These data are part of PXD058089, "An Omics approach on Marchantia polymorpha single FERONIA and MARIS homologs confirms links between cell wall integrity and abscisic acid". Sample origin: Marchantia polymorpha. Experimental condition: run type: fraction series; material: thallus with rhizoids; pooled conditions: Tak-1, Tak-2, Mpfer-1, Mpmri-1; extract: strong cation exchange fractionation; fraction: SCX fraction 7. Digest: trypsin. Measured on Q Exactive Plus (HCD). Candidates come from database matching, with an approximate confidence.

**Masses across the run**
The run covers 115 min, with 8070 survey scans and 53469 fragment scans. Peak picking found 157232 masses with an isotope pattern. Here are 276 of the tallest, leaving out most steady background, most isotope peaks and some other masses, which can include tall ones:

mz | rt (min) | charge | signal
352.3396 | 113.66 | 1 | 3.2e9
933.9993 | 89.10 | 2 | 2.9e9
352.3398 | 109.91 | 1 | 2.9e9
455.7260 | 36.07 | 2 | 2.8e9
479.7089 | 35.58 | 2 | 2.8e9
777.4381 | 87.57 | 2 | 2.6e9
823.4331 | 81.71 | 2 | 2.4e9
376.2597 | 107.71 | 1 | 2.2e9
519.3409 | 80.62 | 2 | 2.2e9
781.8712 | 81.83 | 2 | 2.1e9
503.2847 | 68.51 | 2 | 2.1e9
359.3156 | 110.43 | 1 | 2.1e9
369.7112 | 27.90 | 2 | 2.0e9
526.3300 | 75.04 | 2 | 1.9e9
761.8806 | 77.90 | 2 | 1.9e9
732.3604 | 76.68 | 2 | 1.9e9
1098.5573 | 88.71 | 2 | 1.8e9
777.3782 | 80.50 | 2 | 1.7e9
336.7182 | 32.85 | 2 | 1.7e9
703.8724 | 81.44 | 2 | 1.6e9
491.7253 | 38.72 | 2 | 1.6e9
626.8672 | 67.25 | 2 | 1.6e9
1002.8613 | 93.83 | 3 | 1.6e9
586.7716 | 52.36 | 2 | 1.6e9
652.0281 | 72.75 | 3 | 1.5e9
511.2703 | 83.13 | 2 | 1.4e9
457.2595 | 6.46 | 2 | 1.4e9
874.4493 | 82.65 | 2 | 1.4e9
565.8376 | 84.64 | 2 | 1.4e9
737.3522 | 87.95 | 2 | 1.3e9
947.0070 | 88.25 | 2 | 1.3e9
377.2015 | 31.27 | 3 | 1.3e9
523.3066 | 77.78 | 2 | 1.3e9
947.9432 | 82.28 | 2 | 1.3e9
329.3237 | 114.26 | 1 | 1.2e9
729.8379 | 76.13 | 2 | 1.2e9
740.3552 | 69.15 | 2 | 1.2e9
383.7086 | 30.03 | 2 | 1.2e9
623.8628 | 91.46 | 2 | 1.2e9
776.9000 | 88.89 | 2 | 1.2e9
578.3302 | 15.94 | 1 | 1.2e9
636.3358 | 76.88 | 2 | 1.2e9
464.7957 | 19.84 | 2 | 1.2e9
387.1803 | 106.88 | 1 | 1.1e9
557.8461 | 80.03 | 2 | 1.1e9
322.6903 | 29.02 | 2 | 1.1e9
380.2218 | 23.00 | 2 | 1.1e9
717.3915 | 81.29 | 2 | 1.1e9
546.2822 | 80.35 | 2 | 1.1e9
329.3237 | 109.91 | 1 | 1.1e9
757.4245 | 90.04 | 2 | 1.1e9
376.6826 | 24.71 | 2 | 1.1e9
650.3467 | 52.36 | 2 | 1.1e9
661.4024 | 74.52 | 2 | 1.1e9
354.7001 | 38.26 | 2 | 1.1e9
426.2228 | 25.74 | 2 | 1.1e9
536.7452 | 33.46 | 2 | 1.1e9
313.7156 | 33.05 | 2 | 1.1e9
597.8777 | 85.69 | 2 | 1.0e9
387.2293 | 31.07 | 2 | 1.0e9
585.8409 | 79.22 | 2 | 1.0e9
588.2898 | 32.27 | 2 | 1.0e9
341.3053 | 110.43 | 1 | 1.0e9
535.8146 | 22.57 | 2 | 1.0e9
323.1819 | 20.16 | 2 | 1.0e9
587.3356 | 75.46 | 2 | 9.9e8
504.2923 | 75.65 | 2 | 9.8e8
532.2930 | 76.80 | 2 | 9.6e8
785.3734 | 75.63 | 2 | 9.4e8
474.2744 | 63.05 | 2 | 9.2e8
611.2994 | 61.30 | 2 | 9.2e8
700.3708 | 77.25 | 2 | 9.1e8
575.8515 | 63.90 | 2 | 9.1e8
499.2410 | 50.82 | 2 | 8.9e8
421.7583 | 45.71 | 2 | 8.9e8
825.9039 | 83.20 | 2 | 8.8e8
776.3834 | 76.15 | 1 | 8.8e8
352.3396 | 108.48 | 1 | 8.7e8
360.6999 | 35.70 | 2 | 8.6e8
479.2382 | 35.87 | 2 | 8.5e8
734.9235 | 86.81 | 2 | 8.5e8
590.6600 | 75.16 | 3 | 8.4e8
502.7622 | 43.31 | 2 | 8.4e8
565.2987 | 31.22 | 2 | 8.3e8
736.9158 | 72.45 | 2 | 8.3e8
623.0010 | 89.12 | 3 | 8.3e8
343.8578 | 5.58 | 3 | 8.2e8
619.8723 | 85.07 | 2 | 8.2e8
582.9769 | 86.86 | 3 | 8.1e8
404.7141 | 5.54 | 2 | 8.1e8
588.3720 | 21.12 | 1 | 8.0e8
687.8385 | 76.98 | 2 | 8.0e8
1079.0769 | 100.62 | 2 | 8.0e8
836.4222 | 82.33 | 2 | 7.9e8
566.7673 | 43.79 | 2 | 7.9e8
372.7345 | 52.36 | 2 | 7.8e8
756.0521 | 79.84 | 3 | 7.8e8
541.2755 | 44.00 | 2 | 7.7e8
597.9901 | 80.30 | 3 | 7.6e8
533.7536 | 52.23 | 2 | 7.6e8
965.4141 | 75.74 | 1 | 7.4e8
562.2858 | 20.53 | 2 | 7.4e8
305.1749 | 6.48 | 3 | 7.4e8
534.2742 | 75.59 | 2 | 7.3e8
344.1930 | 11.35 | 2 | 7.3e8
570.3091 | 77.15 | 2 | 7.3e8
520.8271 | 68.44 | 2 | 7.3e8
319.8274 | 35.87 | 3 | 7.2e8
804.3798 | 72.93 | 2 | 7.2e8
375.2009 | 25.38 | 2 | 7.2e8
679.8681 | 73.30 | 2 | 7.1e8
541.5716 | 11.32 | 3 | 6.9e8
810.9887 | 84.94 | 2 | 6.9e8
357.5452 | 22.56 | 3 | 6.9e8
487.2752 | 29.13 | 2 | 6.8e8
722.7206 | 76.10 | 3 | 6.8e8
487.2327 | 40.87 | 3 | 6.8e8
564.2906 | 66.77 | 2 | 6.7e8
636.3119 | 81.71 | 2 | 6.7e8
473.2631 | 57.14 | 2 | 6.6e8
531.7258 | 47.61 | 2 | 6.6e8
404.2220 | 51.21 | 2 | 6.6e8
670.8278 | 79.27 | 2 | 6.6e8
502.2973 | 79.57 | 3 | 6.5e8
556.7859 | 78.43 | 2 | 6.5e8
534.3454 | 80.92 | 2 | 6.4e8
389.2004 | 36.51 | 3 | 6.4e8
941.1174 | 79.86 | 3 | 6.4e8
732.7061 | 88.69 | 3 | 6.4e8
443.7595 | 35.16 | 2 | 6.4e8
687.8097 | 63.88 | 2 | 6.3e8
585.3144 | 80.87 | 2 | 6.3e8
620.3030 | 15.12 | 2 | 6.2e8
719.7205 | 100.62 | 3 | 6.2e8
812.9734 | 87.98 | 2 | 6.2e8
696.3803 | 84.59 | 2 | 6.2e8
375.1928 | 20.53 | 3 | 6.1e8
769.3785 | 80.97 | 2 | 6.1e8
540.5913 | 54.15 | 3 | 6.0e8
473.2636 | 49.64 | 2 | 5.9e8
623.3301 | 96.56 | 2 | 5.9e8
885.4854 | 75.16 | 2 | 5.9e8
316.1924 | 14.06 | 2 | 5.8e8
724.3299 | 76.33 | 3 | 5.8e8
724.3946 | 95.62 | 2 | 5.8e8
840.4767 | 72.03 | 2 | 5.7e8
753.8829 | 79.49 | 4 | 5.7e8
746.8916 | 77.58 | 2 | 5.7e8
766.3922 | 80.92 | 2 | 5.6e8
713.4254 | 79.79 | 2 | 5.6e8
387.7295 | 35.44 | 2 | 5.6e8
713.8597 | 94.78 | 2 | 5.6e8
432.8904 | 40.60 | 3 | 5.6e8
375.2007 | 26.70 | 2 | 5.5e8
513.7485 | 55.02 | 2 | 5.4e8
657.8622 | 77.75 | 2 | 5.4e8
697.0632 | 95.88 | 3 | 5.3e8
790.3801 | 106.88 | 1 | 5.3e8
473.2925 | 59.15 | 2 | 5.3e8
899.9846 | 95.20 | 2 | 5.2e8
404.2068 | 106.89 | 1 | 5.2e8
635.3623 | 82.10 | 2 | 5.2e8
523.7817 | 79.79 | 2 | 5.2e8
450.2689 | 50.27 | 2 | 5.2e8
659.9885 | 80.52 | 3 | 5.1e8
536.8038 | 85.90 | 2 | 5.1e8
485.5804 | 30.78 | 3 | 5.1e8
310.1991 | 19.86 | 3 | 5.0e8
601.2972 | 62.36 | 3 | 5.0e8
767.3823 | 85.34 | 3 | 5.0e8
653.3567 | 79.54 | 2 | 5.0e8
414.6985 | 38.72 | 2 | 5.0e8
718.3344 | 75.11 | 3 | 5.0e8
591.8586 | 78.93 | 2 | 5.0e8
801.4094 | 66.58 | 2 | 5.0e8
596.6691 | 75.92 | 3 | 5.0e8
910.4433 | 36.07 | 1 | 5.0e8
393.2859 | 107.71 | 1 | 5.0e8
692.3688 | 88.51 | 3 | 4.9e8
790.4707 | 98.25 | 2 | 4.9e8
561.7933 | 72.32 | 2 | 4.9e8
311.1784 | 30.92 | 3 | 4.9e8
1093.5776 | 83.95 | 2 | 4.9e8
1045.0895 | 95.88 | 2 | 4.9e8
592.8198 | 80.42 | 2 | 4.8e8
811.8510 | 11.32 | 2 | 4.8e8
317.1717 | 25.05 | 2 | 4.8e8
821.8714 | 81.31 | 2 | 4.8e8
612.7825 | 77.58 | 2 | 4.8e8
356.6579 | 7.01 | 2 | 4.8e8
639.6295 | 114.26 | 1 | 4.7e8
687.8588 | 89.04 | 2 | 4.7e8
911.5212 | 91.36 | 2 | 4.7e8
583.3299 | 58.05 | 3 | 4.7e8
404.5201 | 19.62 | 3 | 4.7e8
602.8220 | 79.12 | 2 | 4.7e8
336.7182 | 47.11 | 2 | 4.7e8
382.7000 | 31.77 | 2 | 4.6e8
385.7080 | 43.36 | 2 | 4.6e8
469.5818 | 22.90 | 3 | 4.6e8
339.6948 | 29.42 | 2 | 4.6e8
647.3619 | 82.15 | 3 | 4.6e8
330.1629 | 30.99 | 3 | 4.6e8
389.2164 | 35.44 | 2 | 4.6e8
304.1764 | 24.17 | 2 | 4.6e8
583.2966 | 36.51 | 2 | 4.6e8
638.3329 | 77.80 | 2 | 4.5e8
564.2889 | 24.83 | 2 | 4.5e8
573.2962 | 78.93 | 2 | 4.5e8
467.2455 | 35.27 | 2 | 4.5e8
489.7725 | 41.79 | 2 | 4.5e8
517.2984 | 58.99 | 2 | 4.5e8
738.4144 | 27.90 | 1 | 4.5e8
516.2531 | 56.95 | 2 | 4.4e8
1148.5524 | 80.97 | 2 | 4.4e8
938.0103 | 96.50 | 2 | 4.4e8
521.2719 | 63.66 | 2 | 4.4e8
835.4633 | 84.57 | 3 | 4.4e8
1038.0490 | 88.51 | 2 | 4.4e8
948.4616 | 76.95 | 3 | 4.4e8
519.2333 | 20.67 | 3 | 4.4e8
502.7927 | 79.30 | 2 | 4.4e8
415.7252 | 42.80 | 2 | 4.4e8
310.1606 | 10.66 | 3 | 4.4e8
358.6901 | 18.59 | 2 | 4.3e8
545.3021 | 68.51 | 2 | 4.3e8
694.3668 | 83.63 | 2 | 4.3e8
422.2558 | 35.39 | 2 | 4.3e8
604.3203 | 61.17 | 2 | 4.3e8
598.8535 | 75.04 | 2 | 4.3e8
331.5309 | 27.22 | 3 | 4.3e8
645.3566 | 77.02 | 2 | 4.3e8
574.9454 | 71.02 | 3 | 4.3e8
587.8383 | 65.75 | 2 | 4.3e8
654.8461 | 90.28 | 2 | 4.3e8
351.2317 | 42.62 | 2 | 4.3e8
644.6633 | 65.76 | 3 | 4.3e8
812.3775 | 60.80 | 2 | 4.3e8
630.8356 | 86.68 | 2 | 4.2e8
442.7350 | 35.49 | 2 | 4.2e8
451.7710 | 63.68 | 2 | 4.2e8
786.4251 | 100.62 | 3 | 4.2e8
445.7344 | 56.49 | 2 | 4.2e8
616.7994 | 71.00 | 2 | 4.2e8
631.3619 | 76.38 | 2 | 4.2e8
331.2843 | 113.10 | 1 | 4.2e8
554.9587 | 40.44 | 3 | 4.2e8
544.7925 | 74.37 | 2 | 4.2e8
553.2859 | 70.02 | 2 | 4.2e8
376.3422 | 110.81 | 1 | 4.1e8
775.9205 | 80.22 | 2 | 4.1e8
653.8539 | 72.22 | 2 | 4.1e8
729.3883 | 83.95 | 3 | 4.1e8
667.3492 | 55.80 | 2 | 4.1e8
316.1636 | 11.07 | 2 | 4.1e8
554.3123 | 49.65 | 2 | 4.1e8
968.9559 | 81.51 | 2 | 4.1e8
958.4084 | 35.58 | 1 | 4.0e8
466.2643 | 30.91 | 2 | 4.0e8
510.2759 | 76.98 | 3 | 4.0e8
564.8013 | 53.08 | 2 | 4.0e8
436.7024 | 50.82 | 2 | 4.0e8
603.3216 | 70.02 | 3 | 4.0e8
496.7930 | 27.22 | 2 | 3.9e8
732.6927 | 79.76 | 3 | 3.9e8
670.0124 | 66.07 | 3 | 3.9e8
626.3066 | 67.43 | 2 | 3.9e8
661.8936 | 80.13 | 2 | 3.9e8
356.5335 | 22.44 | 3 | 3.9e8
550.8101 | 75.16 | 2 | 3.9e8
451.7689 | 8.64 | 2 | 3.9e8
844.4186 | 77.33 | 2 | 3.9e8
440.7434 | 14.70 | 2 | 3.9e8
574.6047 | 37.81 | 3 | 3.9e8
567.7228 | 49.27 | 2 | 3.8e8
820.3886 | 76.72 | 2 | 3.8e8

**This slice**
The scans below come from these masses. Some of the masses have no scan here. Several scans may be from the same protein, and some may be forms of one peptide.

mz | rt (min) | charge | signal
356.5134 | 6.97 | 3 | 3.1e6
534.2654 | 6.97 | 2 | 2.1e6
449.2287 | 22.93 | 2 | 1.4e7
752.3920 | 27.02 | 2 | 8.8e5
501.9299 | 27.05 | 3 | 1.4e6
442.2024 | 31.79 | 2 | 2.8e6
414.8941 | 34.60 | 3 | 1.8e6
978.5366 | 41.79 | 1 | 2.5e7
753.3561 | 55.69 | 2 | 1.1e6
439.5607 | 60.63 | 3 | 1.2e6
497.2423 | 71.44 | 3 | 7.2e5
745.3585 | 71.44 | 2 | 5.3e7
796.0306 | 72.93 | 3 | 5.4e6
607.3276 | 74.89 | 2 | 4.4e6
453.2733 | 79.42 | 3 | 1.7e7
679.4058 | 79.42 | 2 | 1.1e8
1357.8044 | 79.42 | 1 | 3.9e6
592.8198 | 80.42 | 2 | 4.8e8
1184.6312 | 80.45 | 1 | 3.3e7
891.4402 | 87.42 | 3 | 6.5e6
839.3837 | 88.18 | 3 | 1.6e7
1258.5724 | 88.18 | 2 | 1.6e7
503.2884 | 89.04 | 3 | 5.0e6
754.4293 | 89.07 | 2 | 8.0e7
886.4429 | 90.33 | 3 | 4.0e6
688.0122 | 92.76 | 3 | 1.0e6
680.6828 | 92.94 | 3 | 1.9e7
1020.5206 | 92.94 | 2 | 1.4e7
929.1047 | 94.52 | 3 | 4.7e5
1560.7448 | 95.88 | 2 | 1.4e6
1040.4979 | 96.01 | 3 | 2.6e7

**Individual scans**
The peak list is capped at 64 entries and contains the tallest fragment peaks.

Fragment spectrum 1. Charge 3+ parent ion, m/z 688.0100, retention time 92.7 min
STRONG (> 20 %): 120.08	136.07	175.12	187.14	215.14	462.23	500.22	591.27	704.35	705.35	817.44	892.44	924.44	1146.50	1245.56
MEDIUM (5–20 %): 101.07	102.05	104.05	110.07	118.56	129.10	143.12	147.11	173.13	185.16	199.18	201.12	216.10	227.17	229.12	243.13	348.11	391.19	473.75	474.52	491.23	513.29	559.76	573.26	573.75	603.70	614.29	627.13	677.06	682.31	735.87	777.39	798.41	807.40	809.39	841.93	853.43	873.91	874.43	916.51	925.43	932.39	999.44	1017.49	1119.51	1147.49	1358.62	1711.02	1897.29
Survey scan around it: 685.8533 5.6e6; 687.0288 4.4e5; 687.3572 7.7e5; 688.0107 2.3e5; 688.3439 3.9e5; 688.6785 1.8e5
Candidates, best first:
1. TLTEM(+15.99)GITNFVILEATDR and a sodium ion in place of a proton (+21.982 Da), position not fixed by the fragments 90%
Fragment annotation:
* 102.05 = immonium E
* 104.05 = immonium M
* 120.08 = immonium F
* 175.12 = y1
* 187.14 = a2
* 199.18 = int IL-CO
* 215.14 = b2
* 216.10 = int TN
* 227.17 = int IL
* 243.13 = int LE
* 391.19 = y3
* 462.23 = y4
* 573.26 = y5-H2O
* 591.27 = y5
* 704.35 = y6
* 798.41 = y14++
* 817.44 = y7
* 873.91 = y15++
* 892.44 = y16-CH4SO++
* 916.51 = y8
* 924.44 = y16++
* 999.44 = b9
* 1146.50 = b10
* 1245.56 = b11

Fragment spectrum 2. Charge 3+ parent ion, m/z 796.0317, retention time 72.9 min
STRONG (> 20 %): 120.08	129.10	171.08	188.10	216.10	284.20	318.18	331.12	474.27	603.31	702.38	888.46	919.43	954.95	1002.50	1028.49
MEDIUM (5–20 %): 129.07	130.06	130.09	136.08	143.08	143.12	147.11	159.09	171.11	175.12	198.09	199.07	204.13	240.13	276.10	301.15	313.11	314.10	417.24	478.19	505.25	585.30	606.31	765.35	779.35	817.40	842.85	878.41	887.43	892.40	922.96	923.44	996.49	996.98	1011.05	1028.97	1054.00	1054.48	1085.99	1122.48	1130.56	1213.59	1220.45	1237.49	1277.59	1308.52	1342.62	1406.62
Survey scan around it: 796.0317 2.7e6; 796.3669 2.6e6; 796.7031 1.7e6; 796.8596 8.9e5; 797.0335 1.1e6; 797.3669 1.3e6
Candidates, best first:
1. NTDFAGM(+15.99)KVEM(+15.99)GANWVEGVNGK 99%
Fragment annotation:
* 120.08 = immonium F
* 129.07 = int AG
* 129.10 = y1-H2O
* 130.09 = y1-NH3
* 147.11 = y1
* 159.09 = immonium W
* 188.10 = a2
* 198.09 = b2-H2O
* 199.07 = b2-NH3
* 204.13 = y2
* 216.10 = b2
* 276.10 = int AGM(+15.99)
* 301.15 = y3-NH3
* 313.11 = b3-H2O
* 314.10 = b3-NH3
* 318.18 = y3
* 331.12 = b3
* 417.24 = y4
* 474.27 = y5
* 478.19 = b4
* 585.30 = y6-H2O
* 603.31 = y6
* 702.38 = y7
* 817.40 = y15++
* 842.85 = b15++
* 887.43 = y17-CH4SO++
* 888.46 = y8
* 892.40 = b16++
* 919.43 = y17++
* 922.96 = y18-CH4SO++
* 954.95 = y18++
* 1002.50 = y9
* 1028.49 = y19++
* 1054.00 = y20-CH4SO++
* 1085.99 = y20++
* 1130.56 = y11
* 1213.59 = y12-CH4SO
* 1277.59 = y12
* 1406.62 = y13

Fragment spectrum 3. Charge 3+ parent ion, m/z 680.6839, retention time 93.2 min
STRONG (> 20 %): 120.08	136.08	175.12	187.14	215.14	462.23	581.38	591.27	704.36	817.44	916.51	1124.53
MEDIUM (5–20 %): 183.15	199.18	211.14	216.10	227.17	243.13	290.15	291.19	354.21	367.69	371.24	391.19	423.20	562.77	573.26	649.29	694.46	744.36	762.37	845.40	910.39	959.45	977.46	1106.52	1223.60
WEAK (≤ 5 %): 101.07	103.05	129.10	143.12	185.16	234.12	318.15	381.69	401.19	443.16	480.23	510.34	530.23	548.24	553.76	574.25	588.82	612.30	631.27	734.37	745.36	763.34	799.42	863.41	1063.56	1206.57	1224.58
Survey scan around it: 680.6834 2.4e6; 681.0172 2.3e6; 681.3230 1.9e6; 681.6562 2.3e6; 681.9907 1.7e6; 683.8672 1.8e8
Relative to scan 1, the neutral mass is about 21.98 Da lighter. Shared peaks include scan 1's b2, y1, y3, y4, y5, y6, y7 and y8. Shifted by that mass: that scan's b9 to 977.46, b10 to 1124.53, b11 to 1223.60.
Candidates, best first:
1. TLTEM(+15.99)GITNFVILEATDR 99%
Fragment annotation:
* 120.08 = immonium F
* 175.12 = y1
* 187.14 = a2
* 199.18 = int IL-CO
* 215.14 = b2
* 216.10 = int TN
* 227.17 = int IL
* 243.13 = int LE
* 290.15 = y2
* 318.15 = int M(+15.99)GI
* 391.19 = y3
* 462.23 = y4
* 573.26 = y5-H2O
* 574.25 = b5-H2O
* 591.27 = y5
* 631.27 = b6-H2O
* 649.29 = b6
* 704.36 = y6
* 734.37 = a7
* 744.36 = b7-H2O
* 762.37 = b7
* 799.42 = y7-H2O
* 817.44 = y7
* 863.41 = b8
* 916.51 = y8
* 959.45 = b9-H2O
* 977.46 = b9
* 1106.52 = b10-H2O
* 1124.53 = b10
* 1206.57 = b11-NH3
* 1223.60 = b11

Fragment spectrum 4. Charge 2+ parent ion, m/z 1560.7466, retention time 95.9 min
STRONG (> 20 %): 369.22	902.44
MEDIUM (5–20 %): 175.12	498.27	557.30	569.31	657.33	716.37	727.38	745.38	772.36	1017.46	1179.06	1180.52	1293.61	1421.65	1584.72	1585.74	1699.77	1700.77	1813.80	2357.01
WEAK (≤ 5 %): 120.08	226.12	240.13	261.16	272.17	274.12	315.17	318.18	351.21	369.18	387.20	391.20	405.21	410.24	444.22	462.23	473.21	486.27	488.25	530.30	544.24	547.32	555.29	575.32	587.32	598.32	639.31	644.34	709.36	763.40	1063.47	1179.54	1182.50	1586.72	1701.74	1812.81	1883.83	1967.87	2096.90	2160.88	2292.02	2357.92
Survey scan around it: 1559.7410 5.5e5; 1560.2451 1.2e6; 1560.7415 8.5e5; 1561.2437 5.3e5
Candidates, best first:
1. LFGSVASTPVEM(+15.99)ALDYQLYDGEFAEPPR with an M+2 precursor 98%
Fragment annotation:
* 120.08 = immonium F
* 175.12 = y1
* 261.16 = b2
* 272.17 = y2
* 315.17 = int GSVA
* 318.18 = b3
* 351.21 = y3-H2O
* 369.22 = y3
* 387.20 = b4-H2O
* 391.20 = int FGSV
* 405.21 = b4
* 473.21 = int PVEM(+15.99)
* 486.27 = b5-H2O
* 498.27 = y4
* 544.24 = int PVEM(+15.99)A
* 547.32 = a6
* 557.30 = b6-H2O
* 569.31 = y5
* 575.32 = b6
* 644.34 = b7-H2O
* 716.37 = y6
* 745.38 = b8-H2O
* 763.40 = b8
* 902.44 = y8
* 1017.46 = y9
* 1180.52 = y10
* 1293.61 = y11
* 1421.65 = y12
* 1584.72 = y13
* 1699.77 = y14
* 1700.77 = y14 M+1
* 1812.81 = y15
* 1813.80 = y15 M+1

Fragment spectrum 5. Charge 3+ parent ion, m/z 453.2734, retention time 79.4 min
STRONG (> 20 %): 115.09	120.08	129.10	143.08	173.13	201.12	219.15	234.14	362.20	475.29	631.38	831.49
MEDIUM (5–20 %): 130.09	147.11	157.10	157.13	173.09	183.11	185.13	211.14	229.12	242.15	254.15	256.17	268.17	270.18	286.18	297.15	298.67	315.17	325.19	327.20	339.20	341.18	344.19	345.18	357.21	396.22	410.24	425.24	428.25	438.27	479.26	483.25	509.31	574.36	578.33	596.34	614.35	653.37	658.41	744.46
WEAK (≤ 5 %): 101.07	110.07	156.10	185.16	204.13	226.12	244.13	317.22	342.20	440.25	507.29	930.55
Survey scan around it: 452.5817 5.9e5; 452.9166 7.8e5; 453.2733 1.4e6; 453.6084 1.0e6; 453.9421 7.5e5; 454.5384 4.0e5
Candidates, best first:
1. AAIATVSLGVLQSK 99%
Fragment annotation:
* 101.07 = immonium Q
* 115.09 = a2
* 129.10 = y1-H2O
* 130.09 = y1-NH3
* 143.08 = b2
* 147.11 = y1
* 157.10 = int GV
* 157.13 = int AI-CO
* 173.09 = y3-NH3++
* 173.13 = int TV-CO
* 183.11 = int TV-H2O
* 185.13 = int AI
* 201.12 = int TV
* 234.14 = y2
* 242.15 = int LQ
* 256.17 = b3
* 268.17 = int IAT-H2O
* 270.18 = int LGV
* 286.18 = int IAT
* 327.20 = b4
* 344.19 = y3-H2O
* 345.18 = y3-NH3
* 357.21 = int AIAT
* 362.20 = y3
* 410.24 = b5-H2O
* 428.25 = b5
* 475.29 = y4
* 509.31 = b6-H2O
* 574.36 = y5
* 596.34 = b7-H2O
* 614.35 = b7
* 631.38 = y6
* 744.46 = y7
* 831.49 = y8
* 930.55 = y9

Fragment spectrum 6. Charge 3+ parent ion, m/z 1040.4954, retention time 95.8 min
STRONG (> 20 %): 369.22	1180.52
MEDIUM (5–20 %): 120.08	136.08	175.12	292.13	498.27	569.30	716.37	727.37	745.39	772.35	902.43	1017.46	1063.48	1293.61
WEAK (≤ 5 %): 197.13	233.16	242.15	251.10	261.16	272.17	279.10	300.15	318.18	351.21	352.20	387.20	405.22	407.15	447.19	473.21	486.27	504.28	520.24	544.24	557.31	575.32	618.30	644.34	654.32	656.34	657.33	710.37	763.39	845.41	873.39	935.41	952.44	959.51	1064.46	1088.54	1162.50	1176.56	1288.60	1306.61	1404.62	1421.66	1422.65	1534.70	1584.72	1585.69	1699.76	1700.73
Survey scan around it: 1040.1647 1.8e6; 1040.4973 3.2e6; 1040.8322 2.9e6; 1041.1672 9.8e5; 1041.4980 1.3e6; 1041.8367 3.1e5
Candidates, best first:
1. LFGSVASTPVEM(+15.99)ALDYQLYDGEFAEPPR with an M+1 precursor 99%
Fragment annotation:
* 120.08 = immonium F
* 136.08 = immonium Y
* 175.12 = y1
* 197.13 = int PV
* 233.16 = a2
* 242.15 = int QL
* 251.10 = int DY-CO
* 261.16 = b2
* 272.17 = y2
* 279.10 = int DY
* 292.13 = int YQ
* 300.15 = int ALD
* 318.18 = b3
* 351.21 = y3-H2O
* 352.20 = y3-NH3
* 369.22 = y3
* 387.20 = b4-H2O
* 407.15 = int DYQ
* 447.19 = int VEM(+15.99)A
* 473.21 = int PVEM(+15.99)
* 486.27 = b5-H2O
* 498.27 = y4
* 504.28 = b5
* 520.24 = int LDYQ
* 544.24 = int PVEM(+15.99)A
* 557.31 = b6-H2O
* 569.30 = y5
* 575.32 = b6
* 644.34 = b7-H2O
* 657.33 = int PVEM(+15.99)AL
* 716.37 = y6
* 745.39 = b8-H2O
* 763.39 = b8
* 845.41 = y7
* 902.43 = y8
* 959.51 = b10
* 1017.46 = y9
* 1180.52 = y10
* 1293.61 = y11
* 1421.66 = y12
* 1584.72 = y13
* 1699.76 = y14

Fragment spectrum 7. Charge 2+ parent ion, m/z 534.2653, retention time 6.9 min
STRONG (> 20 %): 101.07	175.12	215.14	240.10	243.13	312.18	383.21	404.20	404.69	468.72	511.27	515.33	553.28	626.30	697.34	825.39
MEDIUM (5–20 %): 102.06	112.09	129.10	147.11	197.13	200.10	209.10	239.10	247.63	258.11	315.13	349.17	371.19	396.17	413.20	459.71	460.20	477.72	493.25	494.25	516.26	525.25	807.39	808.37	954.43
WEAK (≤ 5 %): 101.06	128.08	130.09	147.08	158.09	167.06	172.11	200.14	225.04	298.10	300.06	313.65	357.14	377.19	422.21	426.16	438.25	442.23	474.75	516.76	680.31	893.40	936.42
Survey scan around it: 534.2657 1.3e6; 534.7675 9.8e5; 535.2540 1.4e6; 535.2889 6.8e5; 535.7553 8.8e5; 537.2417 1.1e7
Candidates, best first:
1. LEQADQAHR 99%
Fragment annotation:
* 101.07 = immonium Q
* 102.06 = immonium E
* 112.09 = immonium R-NH3
* 158.09 = y1-NH3
* 172.11 = int QA-CO
* 175.12 = y1
* 200.10 = int QA
* 209.10 = int AH
* 215.14 = a2
* 240.10 = int EQ-H2O
* 243.13 = b2
* 247.63 = y4-NH3++
* 258.11 = int EQ
* 312.18 = y2
* 313.65 = y5++
* 315.13 = int QAD
* 349.17 = y6++
* 371.19 = b3
* 383.21 = y3
* 404.20 = y7-H2O++
* 404.69 = y7-NH3++
* 413.20 = y7++
* 442.23 = b4
* 468.72 = y8-H2O++
* 477.72 = y8++
* 494.25 = y4-NH3
* 511.27 = y4
* 626.30 = y5
* 680.31 = y6-NH3
* 697.34 = y6
* 808.37 = y7-NH3
* 825.39 = y7
* 893.40 = b8
* 936.42 = y8-H2O
* 954.43 = y8

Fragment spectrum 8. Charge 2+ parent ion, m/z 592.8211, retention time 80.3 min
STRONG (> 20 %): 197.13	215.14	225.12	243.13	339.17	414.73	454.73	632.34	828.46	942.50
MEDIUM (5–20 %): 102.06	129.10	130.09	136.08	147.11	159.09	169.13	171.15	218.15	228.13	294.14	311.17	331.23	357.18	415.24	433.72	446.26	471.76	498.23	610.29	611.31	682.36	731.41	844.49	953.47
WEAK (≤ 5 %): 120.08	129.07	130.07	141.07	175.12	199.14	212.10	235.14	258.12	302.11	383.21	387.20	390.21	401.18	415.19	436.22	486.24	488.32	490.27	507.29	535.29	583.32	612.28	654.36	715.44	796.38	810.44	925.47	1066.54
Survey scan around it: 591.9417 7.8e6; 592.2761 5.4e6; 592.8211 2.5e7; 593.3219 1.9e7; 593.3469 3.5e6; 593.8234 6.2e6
Candidates, best first:
1. ELNPVWDLAK 99%
Fragment annotation:
* 102.06 = a1
* 129.10 = y1-H2O
* 130.09 = y1-NH3
* 147.11 = y1
* 159.09 = immonium W
* 169.13 = int PV-CO
* 197.13 = int PV
* 212.10 = int NP
* 215.14 = a2
* 218.15 = y2
* 225.12 = b2-H2O
* 228.13 = int LN
* 243.13 = b2
* 302.11 = int WD
* 311.17 = int NPV
* 331.23 = y3
* 339.17 = b3-H2O
* 357.18 = b3
* 383.21 = int PVW
* 401.18 = int VWD
* 414.73 = y7++
* 436.22 = b4-H2O
* 446.26 = y4
* 471.76 = y8++
* 486.24 = int WDLA
* 498.23 = int PVWD
* 535.29 = b5-H2O
* 611.31 = int PVWDL
* 632.34 = y5
* 682.36 = int PVWDLA
* 731.41 = y6
* 810.44 = y7-H2O
* 828.46 = y7
* 925.47 = y8-NH3
* 942.50 = y8

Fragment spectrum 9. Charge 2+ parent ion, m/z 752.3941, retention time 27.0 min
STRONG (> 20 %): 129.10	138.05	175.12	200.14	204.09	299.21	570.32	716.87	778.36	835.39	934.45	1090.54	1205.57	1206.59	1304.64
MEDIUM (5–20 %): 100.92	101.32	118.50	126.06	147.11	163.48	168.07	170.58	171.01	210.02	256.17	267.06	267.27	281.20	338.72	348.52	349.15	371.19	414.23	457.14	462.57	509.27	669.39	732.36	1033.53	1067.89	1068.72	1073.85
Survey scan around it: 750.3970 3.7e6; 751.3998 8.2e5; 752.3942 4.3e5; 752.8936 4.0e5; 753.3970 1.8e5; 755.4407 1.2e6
Candidates, best first:
1. AKVDGVVGGSTAGTER 99%
Fragment annotation:
* 175.12 = y1
* 200.14 = b2
* 256.17 = int GVV
* 281.20 = b3-H2O
* 299.21 = b3
* 371.19 = int VDGV
* 414.23 = b4
* 570.32 = b6
* 669.39 = b7
* 716.87 = y15++
* 778.36 = y8
* 835.39 = y9
* 934.45 = y10
* 1033.53 = y11
* 1090.54 = y12
* 1205.57 = y13
* 1304.64 = y14

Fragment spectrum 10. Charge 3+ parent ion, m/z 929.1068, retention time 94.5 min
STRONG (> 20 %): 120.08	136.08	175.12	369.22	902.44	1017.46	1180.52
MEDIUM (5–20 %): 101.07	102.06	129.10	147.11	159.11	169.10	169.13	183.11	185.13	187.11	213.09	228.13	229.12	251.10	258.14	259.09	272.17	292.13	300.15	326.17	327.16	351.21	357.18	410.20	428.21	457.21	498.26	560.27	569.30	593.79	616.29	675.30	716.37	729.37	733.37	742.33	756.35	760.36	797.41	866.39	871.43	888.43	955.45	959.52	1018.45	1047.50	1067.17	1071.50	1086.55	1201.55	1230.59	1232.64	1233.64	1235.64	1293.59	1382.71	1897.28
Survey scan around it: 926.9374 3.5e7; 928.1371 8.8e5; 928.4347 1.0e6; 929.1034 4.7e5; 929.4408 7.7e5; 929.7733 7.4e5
Candidates, best first:
1. SVASTPVEMALDYQLYDGEFAEPPR 99%
Fragment annotation:
* 101.07 = immonium Q
* 102.06 = immonium E
* 120.08 = immonium F
* 136.08 = immonium Y
* 159.11 = a2
* 169.10 = b2-H2O
* 175.12 = y1
* 185.13 = int AL
* 187.11 = b2
* 229.12 = int VE
* 258.14 = b3
* 272.17 = y2
* 292.13 = int YQ
* 300.15 = int ALD
* 326.17 = int PVE
* 327.16 = b4-H2O
* 357.18 = int ASTP
* 369.22 = y3
* 428.21 = b5-H2O
* 457.21 = int PVEM
* 498.26 = y4
* 569.30 = y5
* 716.37 = y6
* 955.45 = b10-H2O
* 1017.46 = y9
* 1086.55 = b11
* 1180.52 = y10

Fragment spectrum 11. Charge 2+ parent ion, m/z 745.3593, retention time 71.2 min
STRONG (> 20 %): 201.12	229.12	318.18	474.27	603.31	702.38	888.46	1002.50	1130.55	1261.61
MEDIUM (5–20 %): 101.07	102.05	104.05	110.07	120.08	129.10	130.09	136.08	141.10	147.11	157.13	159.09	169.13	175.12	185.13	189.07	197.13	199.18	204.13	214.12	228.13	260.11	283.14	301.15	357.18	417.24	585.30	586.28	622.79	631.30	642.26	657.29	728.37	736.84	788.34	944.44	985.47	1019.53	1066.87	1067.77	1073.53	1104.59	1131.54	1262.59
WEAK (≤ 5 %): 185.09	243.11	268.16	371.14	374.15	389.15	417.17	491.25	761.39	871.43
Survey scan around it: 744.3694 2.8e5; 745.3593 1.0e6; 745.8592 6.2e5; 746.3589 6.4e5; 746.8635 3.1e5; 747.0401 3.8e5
Compared with scan 2, this peptide measures about 896.37 Da lighter. Shared peaks include that scan's y3, y4, y5, y6, y7, y8, y9 and y11.
Candidates, best first:
1. VEMGANWVEGVNGK 99%
Fragment annotation:
* 102.05 = immonium E
* 104.05 = immonium M
* 129.10 = y1-H2O
* 130.09 = y1-NH3
* 147.11 = y1
* 159.09 = immonium W
* 189.07 = int MG
* 201.12 = a2
* 204.13 = y2
* 214.12 = int VN
* 229.12 = b2
* 243.11 = int GAN
* 260.11 = int MGA
* 301.15 = y3-NH3
* 318.18 = y3
* 374.15 = int MGAN
* 389.15 = int EMGA
* 417.17 = b4
* 417.24 = y4
* 474.27 = y5
* 585.30 = y6-H2O
* 586.28 = y6-NH3
* 603.31 = y6
* 622.79 = y12-NH3++
* 631.30 = y12++
* 702.38 = y7
* 736.84 = precursor-NH3++
* 788.34 = b7
* 871.43 = y8-NH3
* 888.46 = y8
* 985.47 = y9-NH3
* 1002.50 = y9
* 1073.53 = y10
* 1130.55 = y11
* 1261.61 = y12

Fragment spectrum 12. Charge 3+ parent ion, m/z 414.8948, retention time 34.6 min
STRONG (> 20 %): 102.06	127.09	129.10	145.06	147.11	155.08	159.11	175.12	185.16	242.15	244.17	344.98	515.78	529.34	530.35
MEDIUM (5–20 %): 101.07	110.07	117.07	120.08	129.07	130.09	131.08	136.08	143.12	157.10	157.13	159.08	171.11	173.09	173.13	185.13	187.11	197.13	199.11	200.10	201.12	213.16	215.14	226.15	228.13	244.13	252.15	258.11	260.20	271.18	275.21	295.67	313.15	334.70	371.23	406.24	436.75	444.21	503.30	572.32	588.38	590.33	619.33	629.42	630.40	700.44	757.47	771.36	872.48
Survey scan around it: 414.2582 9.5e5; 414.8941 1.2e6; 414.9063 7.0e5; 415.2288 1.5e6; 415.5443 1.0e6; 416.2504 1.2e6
Candidates, best first: none found

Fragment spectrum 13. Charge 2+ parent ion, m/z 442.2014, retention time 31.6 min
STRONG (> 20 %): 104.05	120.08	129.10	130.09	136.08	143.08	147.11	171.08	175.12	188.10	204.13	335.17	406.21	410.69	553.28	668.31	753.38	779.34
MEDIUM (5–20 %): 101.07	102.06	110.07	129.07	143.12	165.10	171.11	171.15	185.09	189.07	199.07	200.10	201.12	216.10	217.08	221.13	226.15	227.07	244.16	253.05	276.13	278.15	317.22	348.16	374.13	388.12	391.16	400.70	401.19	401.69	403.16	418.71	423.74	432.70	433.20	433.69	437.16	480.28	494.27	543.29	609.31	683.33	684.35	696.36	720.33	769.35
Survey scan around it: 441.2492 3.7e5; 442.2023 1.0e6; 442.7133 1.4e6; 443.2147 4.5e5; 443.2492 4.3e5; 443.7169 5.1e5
Candidates, best first:
1. NTDFAGMK 99%
Fragment annotation:
* 101.07 = int AG-CO
* 104.05 = immonium M
* 120.08 = immonium F
* 129.07 = int AG
* 129.10 = y1-H2O
* 130.09 = y1-NH3
* 147.11 = y1
* 188.10 = a2
* 189.07 = int GM
* 199.07 = b2-NH3
* 216.10 = b2
* 217.08 = int TD
* 276.13 = int FAG
* 278.15 = y2
* 335.17 = y3
* 391.16 = int DFAG
* 406.21 = y4
* 433.20 = precursor-H2O++
* 433.69 = precursor-NH3++
* 553.28 = y5
* 668.31 = y6
* 769.35 = y7

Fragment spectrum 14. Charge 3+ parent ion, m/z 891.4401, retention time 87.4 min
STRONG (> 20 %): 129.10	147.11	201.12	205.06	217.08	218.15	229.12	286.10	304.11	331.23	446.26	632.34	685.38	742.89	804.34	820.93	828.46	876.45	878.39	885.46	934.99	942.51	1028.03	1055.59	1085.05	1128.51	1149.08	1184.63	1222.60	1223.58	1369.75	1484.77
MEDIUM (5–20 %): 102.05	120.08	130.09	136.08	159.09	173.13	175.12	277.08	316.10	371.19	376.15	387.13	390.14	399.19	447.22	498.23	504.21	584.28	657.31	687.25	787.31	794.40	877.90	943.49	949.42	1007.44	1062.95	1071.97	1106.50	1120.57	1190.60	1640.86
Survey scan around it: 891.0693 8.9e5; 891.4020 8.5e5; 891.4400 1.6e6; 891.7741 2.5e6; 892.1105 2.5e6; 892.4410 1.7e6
Compared with scan 11, this peptide measures about 1182.59 Da heavier. Shared peaks include scan 11's b2 and y1. Shifted by that mass, divided by the ion's charge: scan 11's y12++ to 1222.60 (y22++ here).
Candidates, best first:
1. VEM(+15.99)GANWVEGVN(+0.98)GKELNPVWDLAK 99%
Fragment annotation:
* 102.05 = immonium E
* 129.10 = y1-H2O
* 130.09 = y1-NH3
* 147.11 = y1
* 159.09 = immonium W
* 201.12 = a2
* 205.06 = int M(+15.99)G
* 218.15 = y2
* 229.12 = b2
* 277.08 = int EM(+15.99)
* 331.23 = y3
* 376.15 = b3
* 390.14 = int M(+15.99)GAN
* 446.26 = y4
* 498.23 = int PVWD
* 504.21 = b5
* 632.34 = y5
* 685.38 = y12++
* 742.89 = y13++
* 787.31 = b7-NH3
* 804.34 = b7
* 820.93 = y15++
* 828.46 = y7
* 876.45 = y16-H2O++
* 885.46 = y16++
* 934.99 = y17++
* 942.51 = y8
* 1028.03 = y18++
* 1055.59 = y9
* 1085.05 = y19++
* 1120.57 = y20++
* 1149.08 = y21++
* 1184.63 = y10
* 1190.60 = y22-CH4SO++
* 1222.60 = y22++
* 1369.75 = y12
* 1484.77 = y13
* 1640.86 = y15

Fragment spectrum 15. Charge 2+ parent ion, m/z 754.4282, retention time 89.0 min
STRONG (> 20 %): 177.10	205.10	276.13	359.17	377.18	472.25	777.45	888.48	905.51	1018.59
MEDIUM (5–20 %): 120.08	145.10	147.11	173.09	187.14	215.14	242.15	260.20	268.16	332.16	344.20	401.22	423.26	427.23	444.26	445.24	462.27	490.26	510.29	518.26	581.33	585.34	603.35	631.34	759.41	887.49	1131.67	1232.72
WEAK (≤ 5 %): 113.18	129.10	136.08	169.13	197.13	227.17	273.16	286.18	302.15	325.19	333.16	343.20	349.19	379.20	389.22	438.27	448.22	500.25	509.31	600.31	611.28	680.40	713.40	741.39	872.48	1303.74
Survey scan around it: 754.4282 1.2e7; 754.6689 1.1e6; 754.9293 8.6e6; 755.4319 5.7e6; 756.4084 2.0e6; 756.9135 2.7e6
Candidates, best first:
1. GFATIIQPVASYLK 99%
Fragment annotation:
* 120.08 = immonium F
* 129.10 = y1-H2O
* 136.08 = immonium Y
* 145.10 = int AT-CO
* 147.11 = y1
* 169.13 = int PV-CO
* 173.09 = int AT
* 177.10 = a2
* 187.14 = int TI-CO
* 197.13 = int PV
* 205.10 = b2
* 215.14 = int TI
* 227.17 = int II
* 242.15 = int IQ
* 260.20 = y2
* 268.16 = int PVA
* 276.13 = b3
* 286.18 = int ATI
* 325.19 = int QPV
* 349.19 = a4
* 359.17 = b4-H2O
* 377.18 = b4
* 423.26 = y3
* 438.27 = int IQPV
* 462.27 = a5
* 472.25 = b5-H2O
* 490.26 = b5
* 510.29 = y4
* 518.26 = int PVASY
* 581.33 = y5
* 585.34 = b6-H2O
* 603.35 = b6
* 631.34 = int PVASYL
* 680.40 = y6
* 713.40 = b7-H2O
* 777.45 = y7
* 887.49 = y8-H2O
* 888.48 = y8-NH3
* 905.51 = y8
* 1018.59 = y9
* 1131.67 = y10
* 1232.72 = y11

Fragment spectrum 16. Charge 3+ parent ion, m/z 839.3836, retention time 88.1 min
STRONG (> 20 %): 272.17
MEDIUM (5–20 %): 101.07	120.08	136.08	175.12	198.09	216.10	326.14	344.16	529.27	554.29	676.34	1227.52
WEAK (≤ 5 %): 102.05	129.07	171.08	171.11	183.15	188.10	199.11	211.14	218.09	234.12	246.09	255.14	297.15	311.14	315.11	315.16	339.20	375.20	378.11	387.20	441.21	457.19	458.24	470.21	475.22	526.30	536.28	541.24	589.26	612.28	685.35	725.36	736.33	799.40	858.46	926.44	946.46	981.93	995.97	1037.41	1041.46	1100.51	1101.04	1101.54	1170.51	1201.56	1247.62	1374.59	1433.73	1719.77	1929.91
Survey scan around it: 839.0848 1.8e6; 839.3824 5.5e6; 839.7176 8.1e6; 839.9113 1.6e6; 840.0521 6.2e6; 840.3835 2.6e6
Candidates, best first:
1. NTQPLPTFENFGEDSYFAADPR 99%
Fragment annotation:
* 101.07 = immonium Q
* 102.05 = immonium E
* 120.08 = immonium F
* 136.08 = immonium Y
* 171.11 = int PT-CO
* 175.12 = y1
* 183.15 = int PL-CO
* 188.10 = a2
* 198.09 = b2-H2O
* 199.11 = int PT
* 211.14 = int PL
* 216.10 = b2
* 255.14 = y2-NH3
* 272.17 = y2
* 311.14 = int YF
* 326.14 = b3-H2O
* 339.20 = int QPL
* 344.16 = b3
* 387.20 = y3
* 441.21 = b4
* 458.24 = y4
* 475.22 = int PTFE
* 526.30 = a5
* 529.27 = y5
* 536.28 = b5-H2O
* 554.29 = b5
* 589.26 = int PTFEN
* 676.34 = y6
* 685.35 = int PLPTFE
* 736.33 = int PTFENF
* 926.44 = y8
* 981.93 = y17++
* 1041.46 = y9
* 1170.51 = y10
* 1201.56 = y21++
* 1227.52 = y11
* 1374.59 = y12

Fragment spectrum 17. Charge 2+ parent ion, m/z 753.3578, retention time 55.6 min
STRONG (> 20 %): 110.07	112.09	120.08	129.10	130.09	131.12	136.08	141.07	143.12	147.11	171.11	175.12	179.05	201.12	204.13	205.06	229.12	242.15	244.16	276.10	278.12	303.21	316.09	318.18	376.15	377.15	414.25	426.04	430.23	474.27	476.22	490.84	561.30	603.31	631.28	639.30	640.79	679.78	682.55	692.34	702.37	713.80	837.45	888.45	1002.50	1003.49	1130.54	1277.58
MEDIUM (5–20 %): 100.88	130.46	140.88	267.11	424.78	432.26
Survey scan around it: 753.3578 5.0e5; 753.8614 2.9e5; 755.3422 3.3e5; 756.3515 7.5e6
Compared with scan 11, the neutral mass is about 16.00 Da heavier. Recurring here: that scan's y2, y3, y5, y6, y7, y8, y9 and y11. Shifted by that mass, divided by the ion's charge: that scan's y12 to 1277.58, y12++ to 639.30.
Candidates, best first:
1. VEM(+15.99)GANWVEGVNGK 99%
Fragment annotation:
* 129.10 = y1-H2O
* 130.09 = y1-NH3
* 147.11 = y1
* 201.12 = a2
* 204.13 = y2
* 205.06 = int M(+15.99)G
* 229.12 = b2
* 276.10 = int M(+15.99)GA
* 318.18 = y3
* 376.15 = b3
* 474.27 = y5
* 603.31 = y6
* 639.30 = y12++
* 702.37 = y7
* 888.45 = y8
* 1002.50 = y9
* 1130.54 = y11
* 1277.58 = y12

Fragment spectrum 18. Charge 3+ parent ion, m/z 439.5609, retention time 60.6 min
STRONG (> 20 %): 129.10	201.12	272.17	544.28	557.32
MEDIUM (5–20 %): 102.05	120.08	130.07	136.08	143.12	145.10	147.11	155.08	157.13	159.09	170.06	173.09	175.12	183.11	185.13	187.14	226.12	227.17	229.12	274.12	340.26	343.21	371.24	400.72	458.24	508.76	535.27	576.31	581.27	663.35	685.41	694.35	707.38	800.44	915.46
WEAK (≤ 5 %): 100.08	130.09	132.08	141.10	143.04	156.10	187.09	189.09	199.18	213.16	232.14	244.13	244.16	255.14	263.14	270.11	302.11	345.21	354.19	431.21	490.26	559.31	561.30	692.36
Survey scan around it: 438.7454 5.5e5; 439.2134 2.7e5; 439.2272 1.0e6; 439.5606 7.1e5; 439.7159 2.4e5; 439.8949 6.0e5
Candidates, best first:
1. DLATDDKWVPR with an M+1 precursor 99%
Fragment annotation:
* 145.10 = int AT-CO
* 155.08 = int AT-H2O
* 157.13 = int LA-CO
* 159.09 = immonium W
* 173.09 = int AT
* 175.12 = y1
* 185.13 = int LA
* 201.12 = a2
* 229.12 = b2
* 244.13 = int DK
* 255.14 = y2-NH3
* 272.17 = y2
* 343.21 = y5++
* 371.24 = y3
* 400.72 = y6++
* 458.24 = y7++
* 508.76 = y8++
* 535.27 = y9-H2O++
* 544.28 = y9++
* 557.32 = y4
* 685.41 = y5
* 800.44 = y6
* 915.46 = y7

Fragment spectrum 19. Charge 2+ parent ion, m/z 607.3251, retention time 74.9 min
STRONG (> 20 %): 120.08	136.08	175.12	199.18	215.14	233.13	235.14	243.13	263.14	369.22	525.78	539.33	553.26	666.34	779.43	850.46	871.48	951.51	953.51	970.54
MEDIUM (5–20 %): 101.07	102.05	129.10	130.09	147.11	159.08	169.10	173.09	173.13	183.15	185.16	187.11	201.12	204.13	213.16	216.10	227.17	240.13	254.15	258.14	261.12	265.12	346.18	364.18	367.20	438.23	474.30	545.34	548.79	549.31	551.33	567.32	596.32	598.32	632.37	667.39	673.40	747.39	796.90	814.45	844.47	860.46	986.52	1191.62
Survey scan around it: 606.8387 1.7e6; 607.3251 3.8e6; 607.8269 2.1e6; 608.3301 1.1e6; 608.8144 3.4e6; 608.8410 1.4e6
Candidates, best first:
1. VYTALLDAYGK 99%
Fragment annotation:
* 129.10 = y1-H2O
* 130.09 = y1-NH3
* 136.08 = immonium Y
* 147.11 = y1
* 173.09 = int TA
* 187.11 = y2-NH3
* 199.18 = int LL-CO
* 204.13 = y2
* 227.17 = int LL
* 235.14 = a2
* 263.14 = b2
* 265.12 = int YT
* 346.18 = b3-H2O
* 364.18 = b3
* 367.20 = y3
* 438.23 = y4
* 548.79 = y10-H2O++
* 553.26 = y5
* 598.32 = precursor-H2O++
* 666.34 = y6
* 779.43 = y7
* 850.46 = y8
* 951.51 = y9

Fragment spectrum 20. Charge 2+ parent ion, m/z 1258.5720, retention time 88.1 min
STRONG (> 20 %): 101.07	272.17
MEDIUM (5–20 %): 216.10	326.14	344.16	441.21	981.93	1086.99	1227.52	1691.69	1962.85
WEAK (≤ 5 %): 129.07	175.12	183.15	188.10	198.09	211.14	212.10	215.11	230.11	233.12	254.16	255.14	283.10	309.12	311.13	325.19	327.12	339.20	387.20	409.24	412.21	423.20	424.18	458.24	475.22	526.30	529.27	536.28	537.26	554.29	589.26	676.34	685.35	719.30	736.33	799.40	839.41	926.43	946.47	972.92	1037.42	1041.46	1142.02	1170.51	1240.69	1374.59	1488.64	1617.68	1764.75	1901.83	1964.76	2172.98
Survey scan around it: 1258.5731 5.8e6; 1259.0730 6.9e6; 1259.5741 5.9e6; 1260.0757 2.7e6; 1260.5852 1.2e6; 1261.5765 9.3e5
Same neutral mass as scan 16, in a different charge state and at about the same time. The peaks in common include that scan's y5, y6, y8, y9, y10, y11, y12 and y17++.
Candidates, best first:
1. NTQPLPTFENFGEDSYFAADPR 99%
Fragment annotation:
* 101.07 = immonium Q
* 175.12 = y1
* 183.15 = int PL-CO
* 188.10 = a2
* 198.09 = b2-H2O
* 211.14 = int PL
* 212.10 = int TQ-H2O
* 216.10 = b2
* 230.11 = int TQ
* 254.16 = y2-H2O
* 255.14 = y2-NH3
* 272.17 = y2
* 326.14 = b3-H2O
* 339.20 = int QPL
* 344.16 = b3
* 387.20 = y3
* 409.24 = int PLPT
* 423.20 = b4-H2O
* 424.18 = b4-NH3
* 441.21 = b4
* 458.24 = y4
* 475.22 = int PTFE
* 526.30 = a5
* 529.27 = y5
* 536.28 = b5-H2O
* 537.26 = b5-NH3
* 554.29 = b5
* 589.26 = int PTFEN
* 676.34 = y6
* 685.35 = int PLPTFE
* 736.33 = int PTFENF
* 839.41 = y7
* 926.43 = y8
* 972.92 = y17-H2O++
* 981.93 = y17++
* 1041.46 = y9
* 1086.99 = y19++
* 1142.02 = y20-H2O++
* 1170.51 = y10
* 1227.52 = y11
* 1374.59 = y12
* 1488.64 = y13
* 1617.68 = y14
* 1764.75 = y15
* 1962.85 = y17
* 2172.98 = y19

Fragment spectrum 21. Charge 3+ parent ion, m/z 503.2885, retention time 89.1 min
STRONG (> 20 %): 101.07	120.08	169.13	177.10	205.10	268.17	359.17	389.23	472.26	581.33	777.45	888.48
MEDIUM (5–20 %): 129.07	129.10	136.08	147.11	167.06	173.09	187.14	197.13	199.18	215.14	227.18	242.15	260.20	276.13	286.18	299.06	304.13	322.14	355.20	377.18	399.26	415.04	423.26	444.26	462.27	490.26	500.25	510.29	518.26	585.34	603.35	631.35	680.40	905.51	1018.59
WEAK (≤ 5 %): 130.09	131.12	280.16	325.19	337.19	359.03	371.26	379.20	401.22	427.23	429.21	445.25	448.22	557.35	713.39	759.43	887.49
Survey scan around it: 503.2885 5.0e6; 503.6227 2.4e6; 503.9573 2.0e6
Same neutral mass as scan 15, at another charge and at about the same time. Shared peaks include scan 15's y2, y3, y4, y5, y6, y7, y8 and y9.
Candidates, best first:
1. GFATIIQPVASYLK 99%
Fragment annotation:
* 101.07 = immonium Q
* 120.08 = immonium F
* 129.10 = y1-H2O
* 130.09 = y1-NH3
* 136.08 = immonium Y
* 147.11 = y1
* 169.13 = int PV-CO
* 173.09 = int AT
* 177.10 = a2
* 187.14 = int TI-CO
* 197.13 = int PV
* 199.18 = int II-CO
* 205.10 = b2
* 215.14 = int TI
* 227.18 = int II
* 242.15 = int IQ
* 260.20 = y2
* 268.17 = int PVA
* 276.13 = b3
* 286.18 = int ATI
* 304.13 = int ASY-H2O
* 322.14 = int ASY
* 325.19 = int QPV
* 355.20 = int PVAS
* 359.17 = b4-H2O
* 377.18 = b4
* 389.23 = y7++
* 399.26 = int ATII
* 423.26 = y3
* 444.26 = y8-H2O++
* 462.27 = a5
* 472.26 = b5-H2O
* 490.26 = b5
* 510.29 = y4
* 518.26 = int PVASY
* 581.33 = y5
* 585.34 = b6-H2O
* 603.35 = b6
* 631.35 = int PVASYL
* 680.40 = y6
* 713.39 = b7-H2O
* 777.45 = y7
* 887.49 = y8-H2O
* 888.48 = y8-NH3
* 905.51 = y8
* 1018.59 = y9

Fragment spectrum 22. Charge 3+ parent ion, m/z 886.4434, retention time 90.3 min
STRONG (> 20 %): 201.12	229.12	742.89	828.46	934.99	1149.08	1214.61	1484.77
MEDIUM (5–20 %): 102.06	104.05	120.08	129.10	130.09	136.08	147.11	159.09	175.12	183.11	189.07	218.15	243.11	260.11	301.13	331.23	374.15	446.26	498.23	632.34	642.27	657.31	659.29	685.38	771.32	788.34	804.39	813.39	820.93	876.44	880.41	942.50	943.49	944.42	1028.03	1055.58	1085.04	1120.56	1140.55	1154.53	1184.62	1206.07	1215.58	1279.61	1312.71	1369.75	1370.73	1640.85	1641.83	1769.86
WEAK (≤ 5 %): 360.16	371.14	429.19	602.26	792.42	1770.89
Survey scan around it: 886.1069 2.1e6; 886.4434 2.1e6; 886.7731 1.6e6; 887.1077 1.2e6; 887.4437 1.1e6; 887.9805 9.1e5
Candidates, best first:
1. VEMGANWVEGVN(+0.98)GKELNPVWDLAK with an M+1 precursor 90%
Fragment annotation:
* 102.06 = immonium E
* 104.05 = immonium M
* 129.10 = y1-H2O
* 130.09 = y1-NH3
* 147.11 = y1
* 159.09 = immonium W
* 189.07 = int MG
* 201.12 = a2
* 218.15 = y2
* 229.12 = b2
* 243.11 = int GAN
* 260.11 = int MGA
* 301.13 = int NW
* 331.23 = y3
* 360.16 = b3
* 374.15 = int MGAN
* 429.19 = int GANW
* 446.26 = y4
* 498.23 = int PVWD
* 602.26 = b6
* 632.34 = y5
* 685.38 = y12++
* 742.89 = y13++
* 771.32 = b7-NH3
* 788.34 = b7
* 792.42 = y14++
* 820.93 = y15++
* 828.46 = y7
* 876.44 = y16-H2O++
* 934.99 = y17++
* 942.50 = y8
* 1028.03 = y18++
* 1055.58 = y9
* 1085.04 = y19++
* 1120.56 = y20++
* 1149.08 = y21++
* 1154.53 = b11-H2O
* 1184.62 = y10
* 1214.61 = y22++
* 1312.71 = y11
* 1369.75 = y12
* 1484.77 = y13
* 1640.85 = y15

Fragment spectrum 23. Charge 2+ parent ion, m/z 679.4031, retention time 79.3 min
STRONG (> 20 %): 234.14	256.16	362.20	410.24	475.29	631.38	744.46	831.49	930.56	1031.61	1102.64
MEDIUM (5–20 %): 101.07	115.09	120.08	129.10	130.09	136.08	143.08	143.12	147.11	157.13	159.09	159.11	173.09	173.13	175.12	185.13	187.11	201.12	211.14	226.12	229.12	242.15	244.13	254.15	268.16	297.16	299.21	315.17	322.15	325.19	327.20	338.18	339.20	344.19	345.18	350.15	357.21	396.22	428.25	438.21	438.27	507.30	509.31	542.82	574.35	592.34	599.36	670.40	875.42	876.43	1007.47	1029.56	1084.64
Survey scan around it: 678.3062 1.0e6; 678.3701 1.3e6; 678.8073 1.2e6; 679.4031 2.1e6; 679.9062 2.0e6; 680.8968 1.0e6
Same neutral mass as scan 5, at another charge and at about the same time. The peaks in common include scan 5's y2, y3, y4, y5, y6, y7, y8 and y9.
Candidates, best first:
1. AAIATVSLGVLQSK 99%
Fragment annotation:
* 101.07 = immonium Q
* 115.09 = a2
* 129.10 = y1-H2O
* 130.09 = y1-NH3
* 143.08 = b2
* 147.11 = y1
* 157.13 = int AI-CO
* 159.11 = int VS-CO
* 173.09 = int AT
* 173.13 = int TV-CO
* 185.13 = int AI
* 187.11 = int VS
* 201.12 = int TV
* 234.14 = y2
* 242.15 = int LQ
* 256.16 = b3
* 299.21 = a4
* 327.20 = b4
* 344.19 = y3-H2O
* 345.18 = y3-NH3
* 357.21 = int AIAT
* 362.20 = y3
* 410.24 = b5-H2O
* 428.25 = b5
* 475.29 = y4
* 507.30 = y10-H2O++
* 509.31 = b6-H2O
* 542.82 = y11-H2O++
* 574.35 = y5
* 599.36 = y12-H2O++
* 631.38 = y6
* 670.40 = precursor-H2O++
* 744.46 = y7
* 831.49 = y8
* 930.56 = y9
* 1031.61 = y10
* 1084.64 = y11-H2O
* 1102.64 = y11

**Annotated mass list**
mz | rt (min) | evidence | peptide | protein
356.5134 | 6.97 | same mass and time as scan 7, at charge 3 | LEQADQAHR | PROP1-like PPR domain-containing protein (A0A176W7J2)
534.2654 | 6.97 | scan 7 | LEQADQAHR | PROP1-like PPR domain-containing protein (A0A176W7J2)
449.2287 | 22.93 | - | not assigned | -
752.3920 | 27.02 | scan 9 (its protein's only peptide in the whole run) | AKVDGVVGGSTAGTER | Uncharacterized protein (A0A176WRR8) (rests on one peptide)
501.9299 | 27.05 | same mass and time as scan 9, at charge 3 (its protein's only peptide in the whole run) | AKVDGVVGGSTAGTER | Uncharacterized protein (A0A176WRR8) (rests on one peptide)
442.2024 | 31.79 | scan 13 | NTDFAGMK | Amine oxidase domain-containing protein (A0A176VX22)
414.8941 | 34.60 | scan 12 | not assigned | -
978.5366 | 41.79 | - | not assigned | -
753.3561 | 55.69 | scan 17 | VEM(+15.99)GANWVEGVNGK | Amine oxidase domain-containing protein (A0A176VX22)
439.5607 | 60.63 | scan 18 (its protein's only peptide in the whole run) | DLATDDKWVPR with an M+1 precursor | Sulfite oxidase (A0A176VTS6) (rests on one peptide)
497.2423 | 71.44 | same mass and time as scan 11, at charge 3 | VEMGANWVEGVNGK | Amine oxidase domain-containing protein (A0A176VX22)
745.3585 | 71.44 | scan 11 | VEMGANWVEGVNGK | Amine oxidase domain-containing protein (A0A176VX22)
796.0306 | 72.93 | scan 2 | NTDFAGM(+15.99)KVEM(+15.99)GANWVEGVNGK | Amine oxidase domain-containing protein (A0A176VX22)
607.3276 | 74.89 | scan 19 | VYTALLDAYGK | PROP1-like PPR domain-containing protein (A0A176W7J2)
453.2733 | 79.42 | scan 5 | AAIATVSLGVLQSK | Amine oxidase domain-containing protein (A0A176VX22)
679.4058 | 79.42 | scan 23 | AAIATVSLGVLQSK | Amine oxidase domain-containing protein (A0A176VX22)
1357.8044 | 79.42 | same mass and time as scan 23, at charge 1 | AAIATVSLGVLQSK | Amine oxidase domain-containing protein (A0A176VX22)
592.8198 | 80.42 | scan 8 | ELNPVWDLAK | Amine oxidase domain-containing protein (A0A176VX22)
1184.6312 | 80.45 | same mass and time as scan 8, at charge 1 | ELNPVWDLAK | Amine oxidase domain-containing protein (A0A176VX22)
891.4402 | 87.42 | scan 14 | VEM(+15.99)GANWVEGVN(+0.98)GKELNPVWDLAK | Amine oxidase domain-containing protein (A0A176VX22)
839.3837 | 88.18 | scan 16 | NTQPLPTFENFGEDSYFAADPR | Amine oxidase domain-containing protein (A0A176VX22)
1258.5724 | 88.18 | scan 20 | NTQPLPTFENFGEDSYFAADPR | Amine oxidase domain-containing protein (A0A176VX22)
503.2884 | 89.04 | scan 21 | GFATIIQPVASYLK | Amine oxidase domain-containing protein (A0A176VX22)
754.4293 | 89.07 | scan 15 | GFATIIQPVASYLK | Amine oxidase domain-containing protein (A0A176VX22)
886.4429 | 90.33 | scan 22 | VEMGANWVEGVN(+0.98)GKELNPVWDLAK with an M+1 precursor | Amine oxidase domain-containing protein (A0A176VX22)
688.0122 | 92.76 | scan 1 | TLTEM(+15.99)GITNFVILEATDR and a sodium ion in place of a proton (+21.982 Da), position not fixed by the fragments | Amine oxidase domain-containing protein (A0A176VX22)
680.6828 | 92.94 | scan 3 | TLTEM(+15.99)GITNFVILEATDR | Amine oxidase domain-containing protein (A0A176VX22)
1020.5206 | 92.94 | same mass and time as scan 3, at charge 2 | TLTEM(+15.99)GITNFVILEATDR | Amine oxidase domain-containing protein (A0A176VX22)
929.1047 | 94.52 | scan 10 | SVASTPVEMALDYQLYDGEFAEPPR | Amine oxidase domain-containing protein (A0A176VX22)
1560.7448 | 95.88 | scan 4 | LFGSVASTPVEM(+15.99)ALDYQLYDGEFAEPPR with an M+2 precursor | Amine oxidase domain-containing protein (A0A176VX22)
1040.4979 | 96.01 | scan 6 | LFGSVASTPVEM(+15.99)ALDYQLYDGEFAEPPR with an M+1 precursor | Amine oxidase domain-containing protein (A0A176VX22)

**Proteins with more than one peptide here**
- Scans 1, 2, 3, 4, 5, 6, 8, 10, 11, 13, 14, 15, 16, 17, 20, 21, 22 and 23: 11 peptides of Amine oxidase domain-containing protein (AXG93_1988s1270, A0A176VX22). These scans cover residues 43-60, 67-98, 163-190, 196-231 and 272-285 of its 526 residues.
- Scans 7 and 19: 2 peptides of PROP1-like PPR domain-containing protein (AXG93_136s1210, A0A176W7J2). These scans cover residues 272-280 and 296-306 of its 450 residues.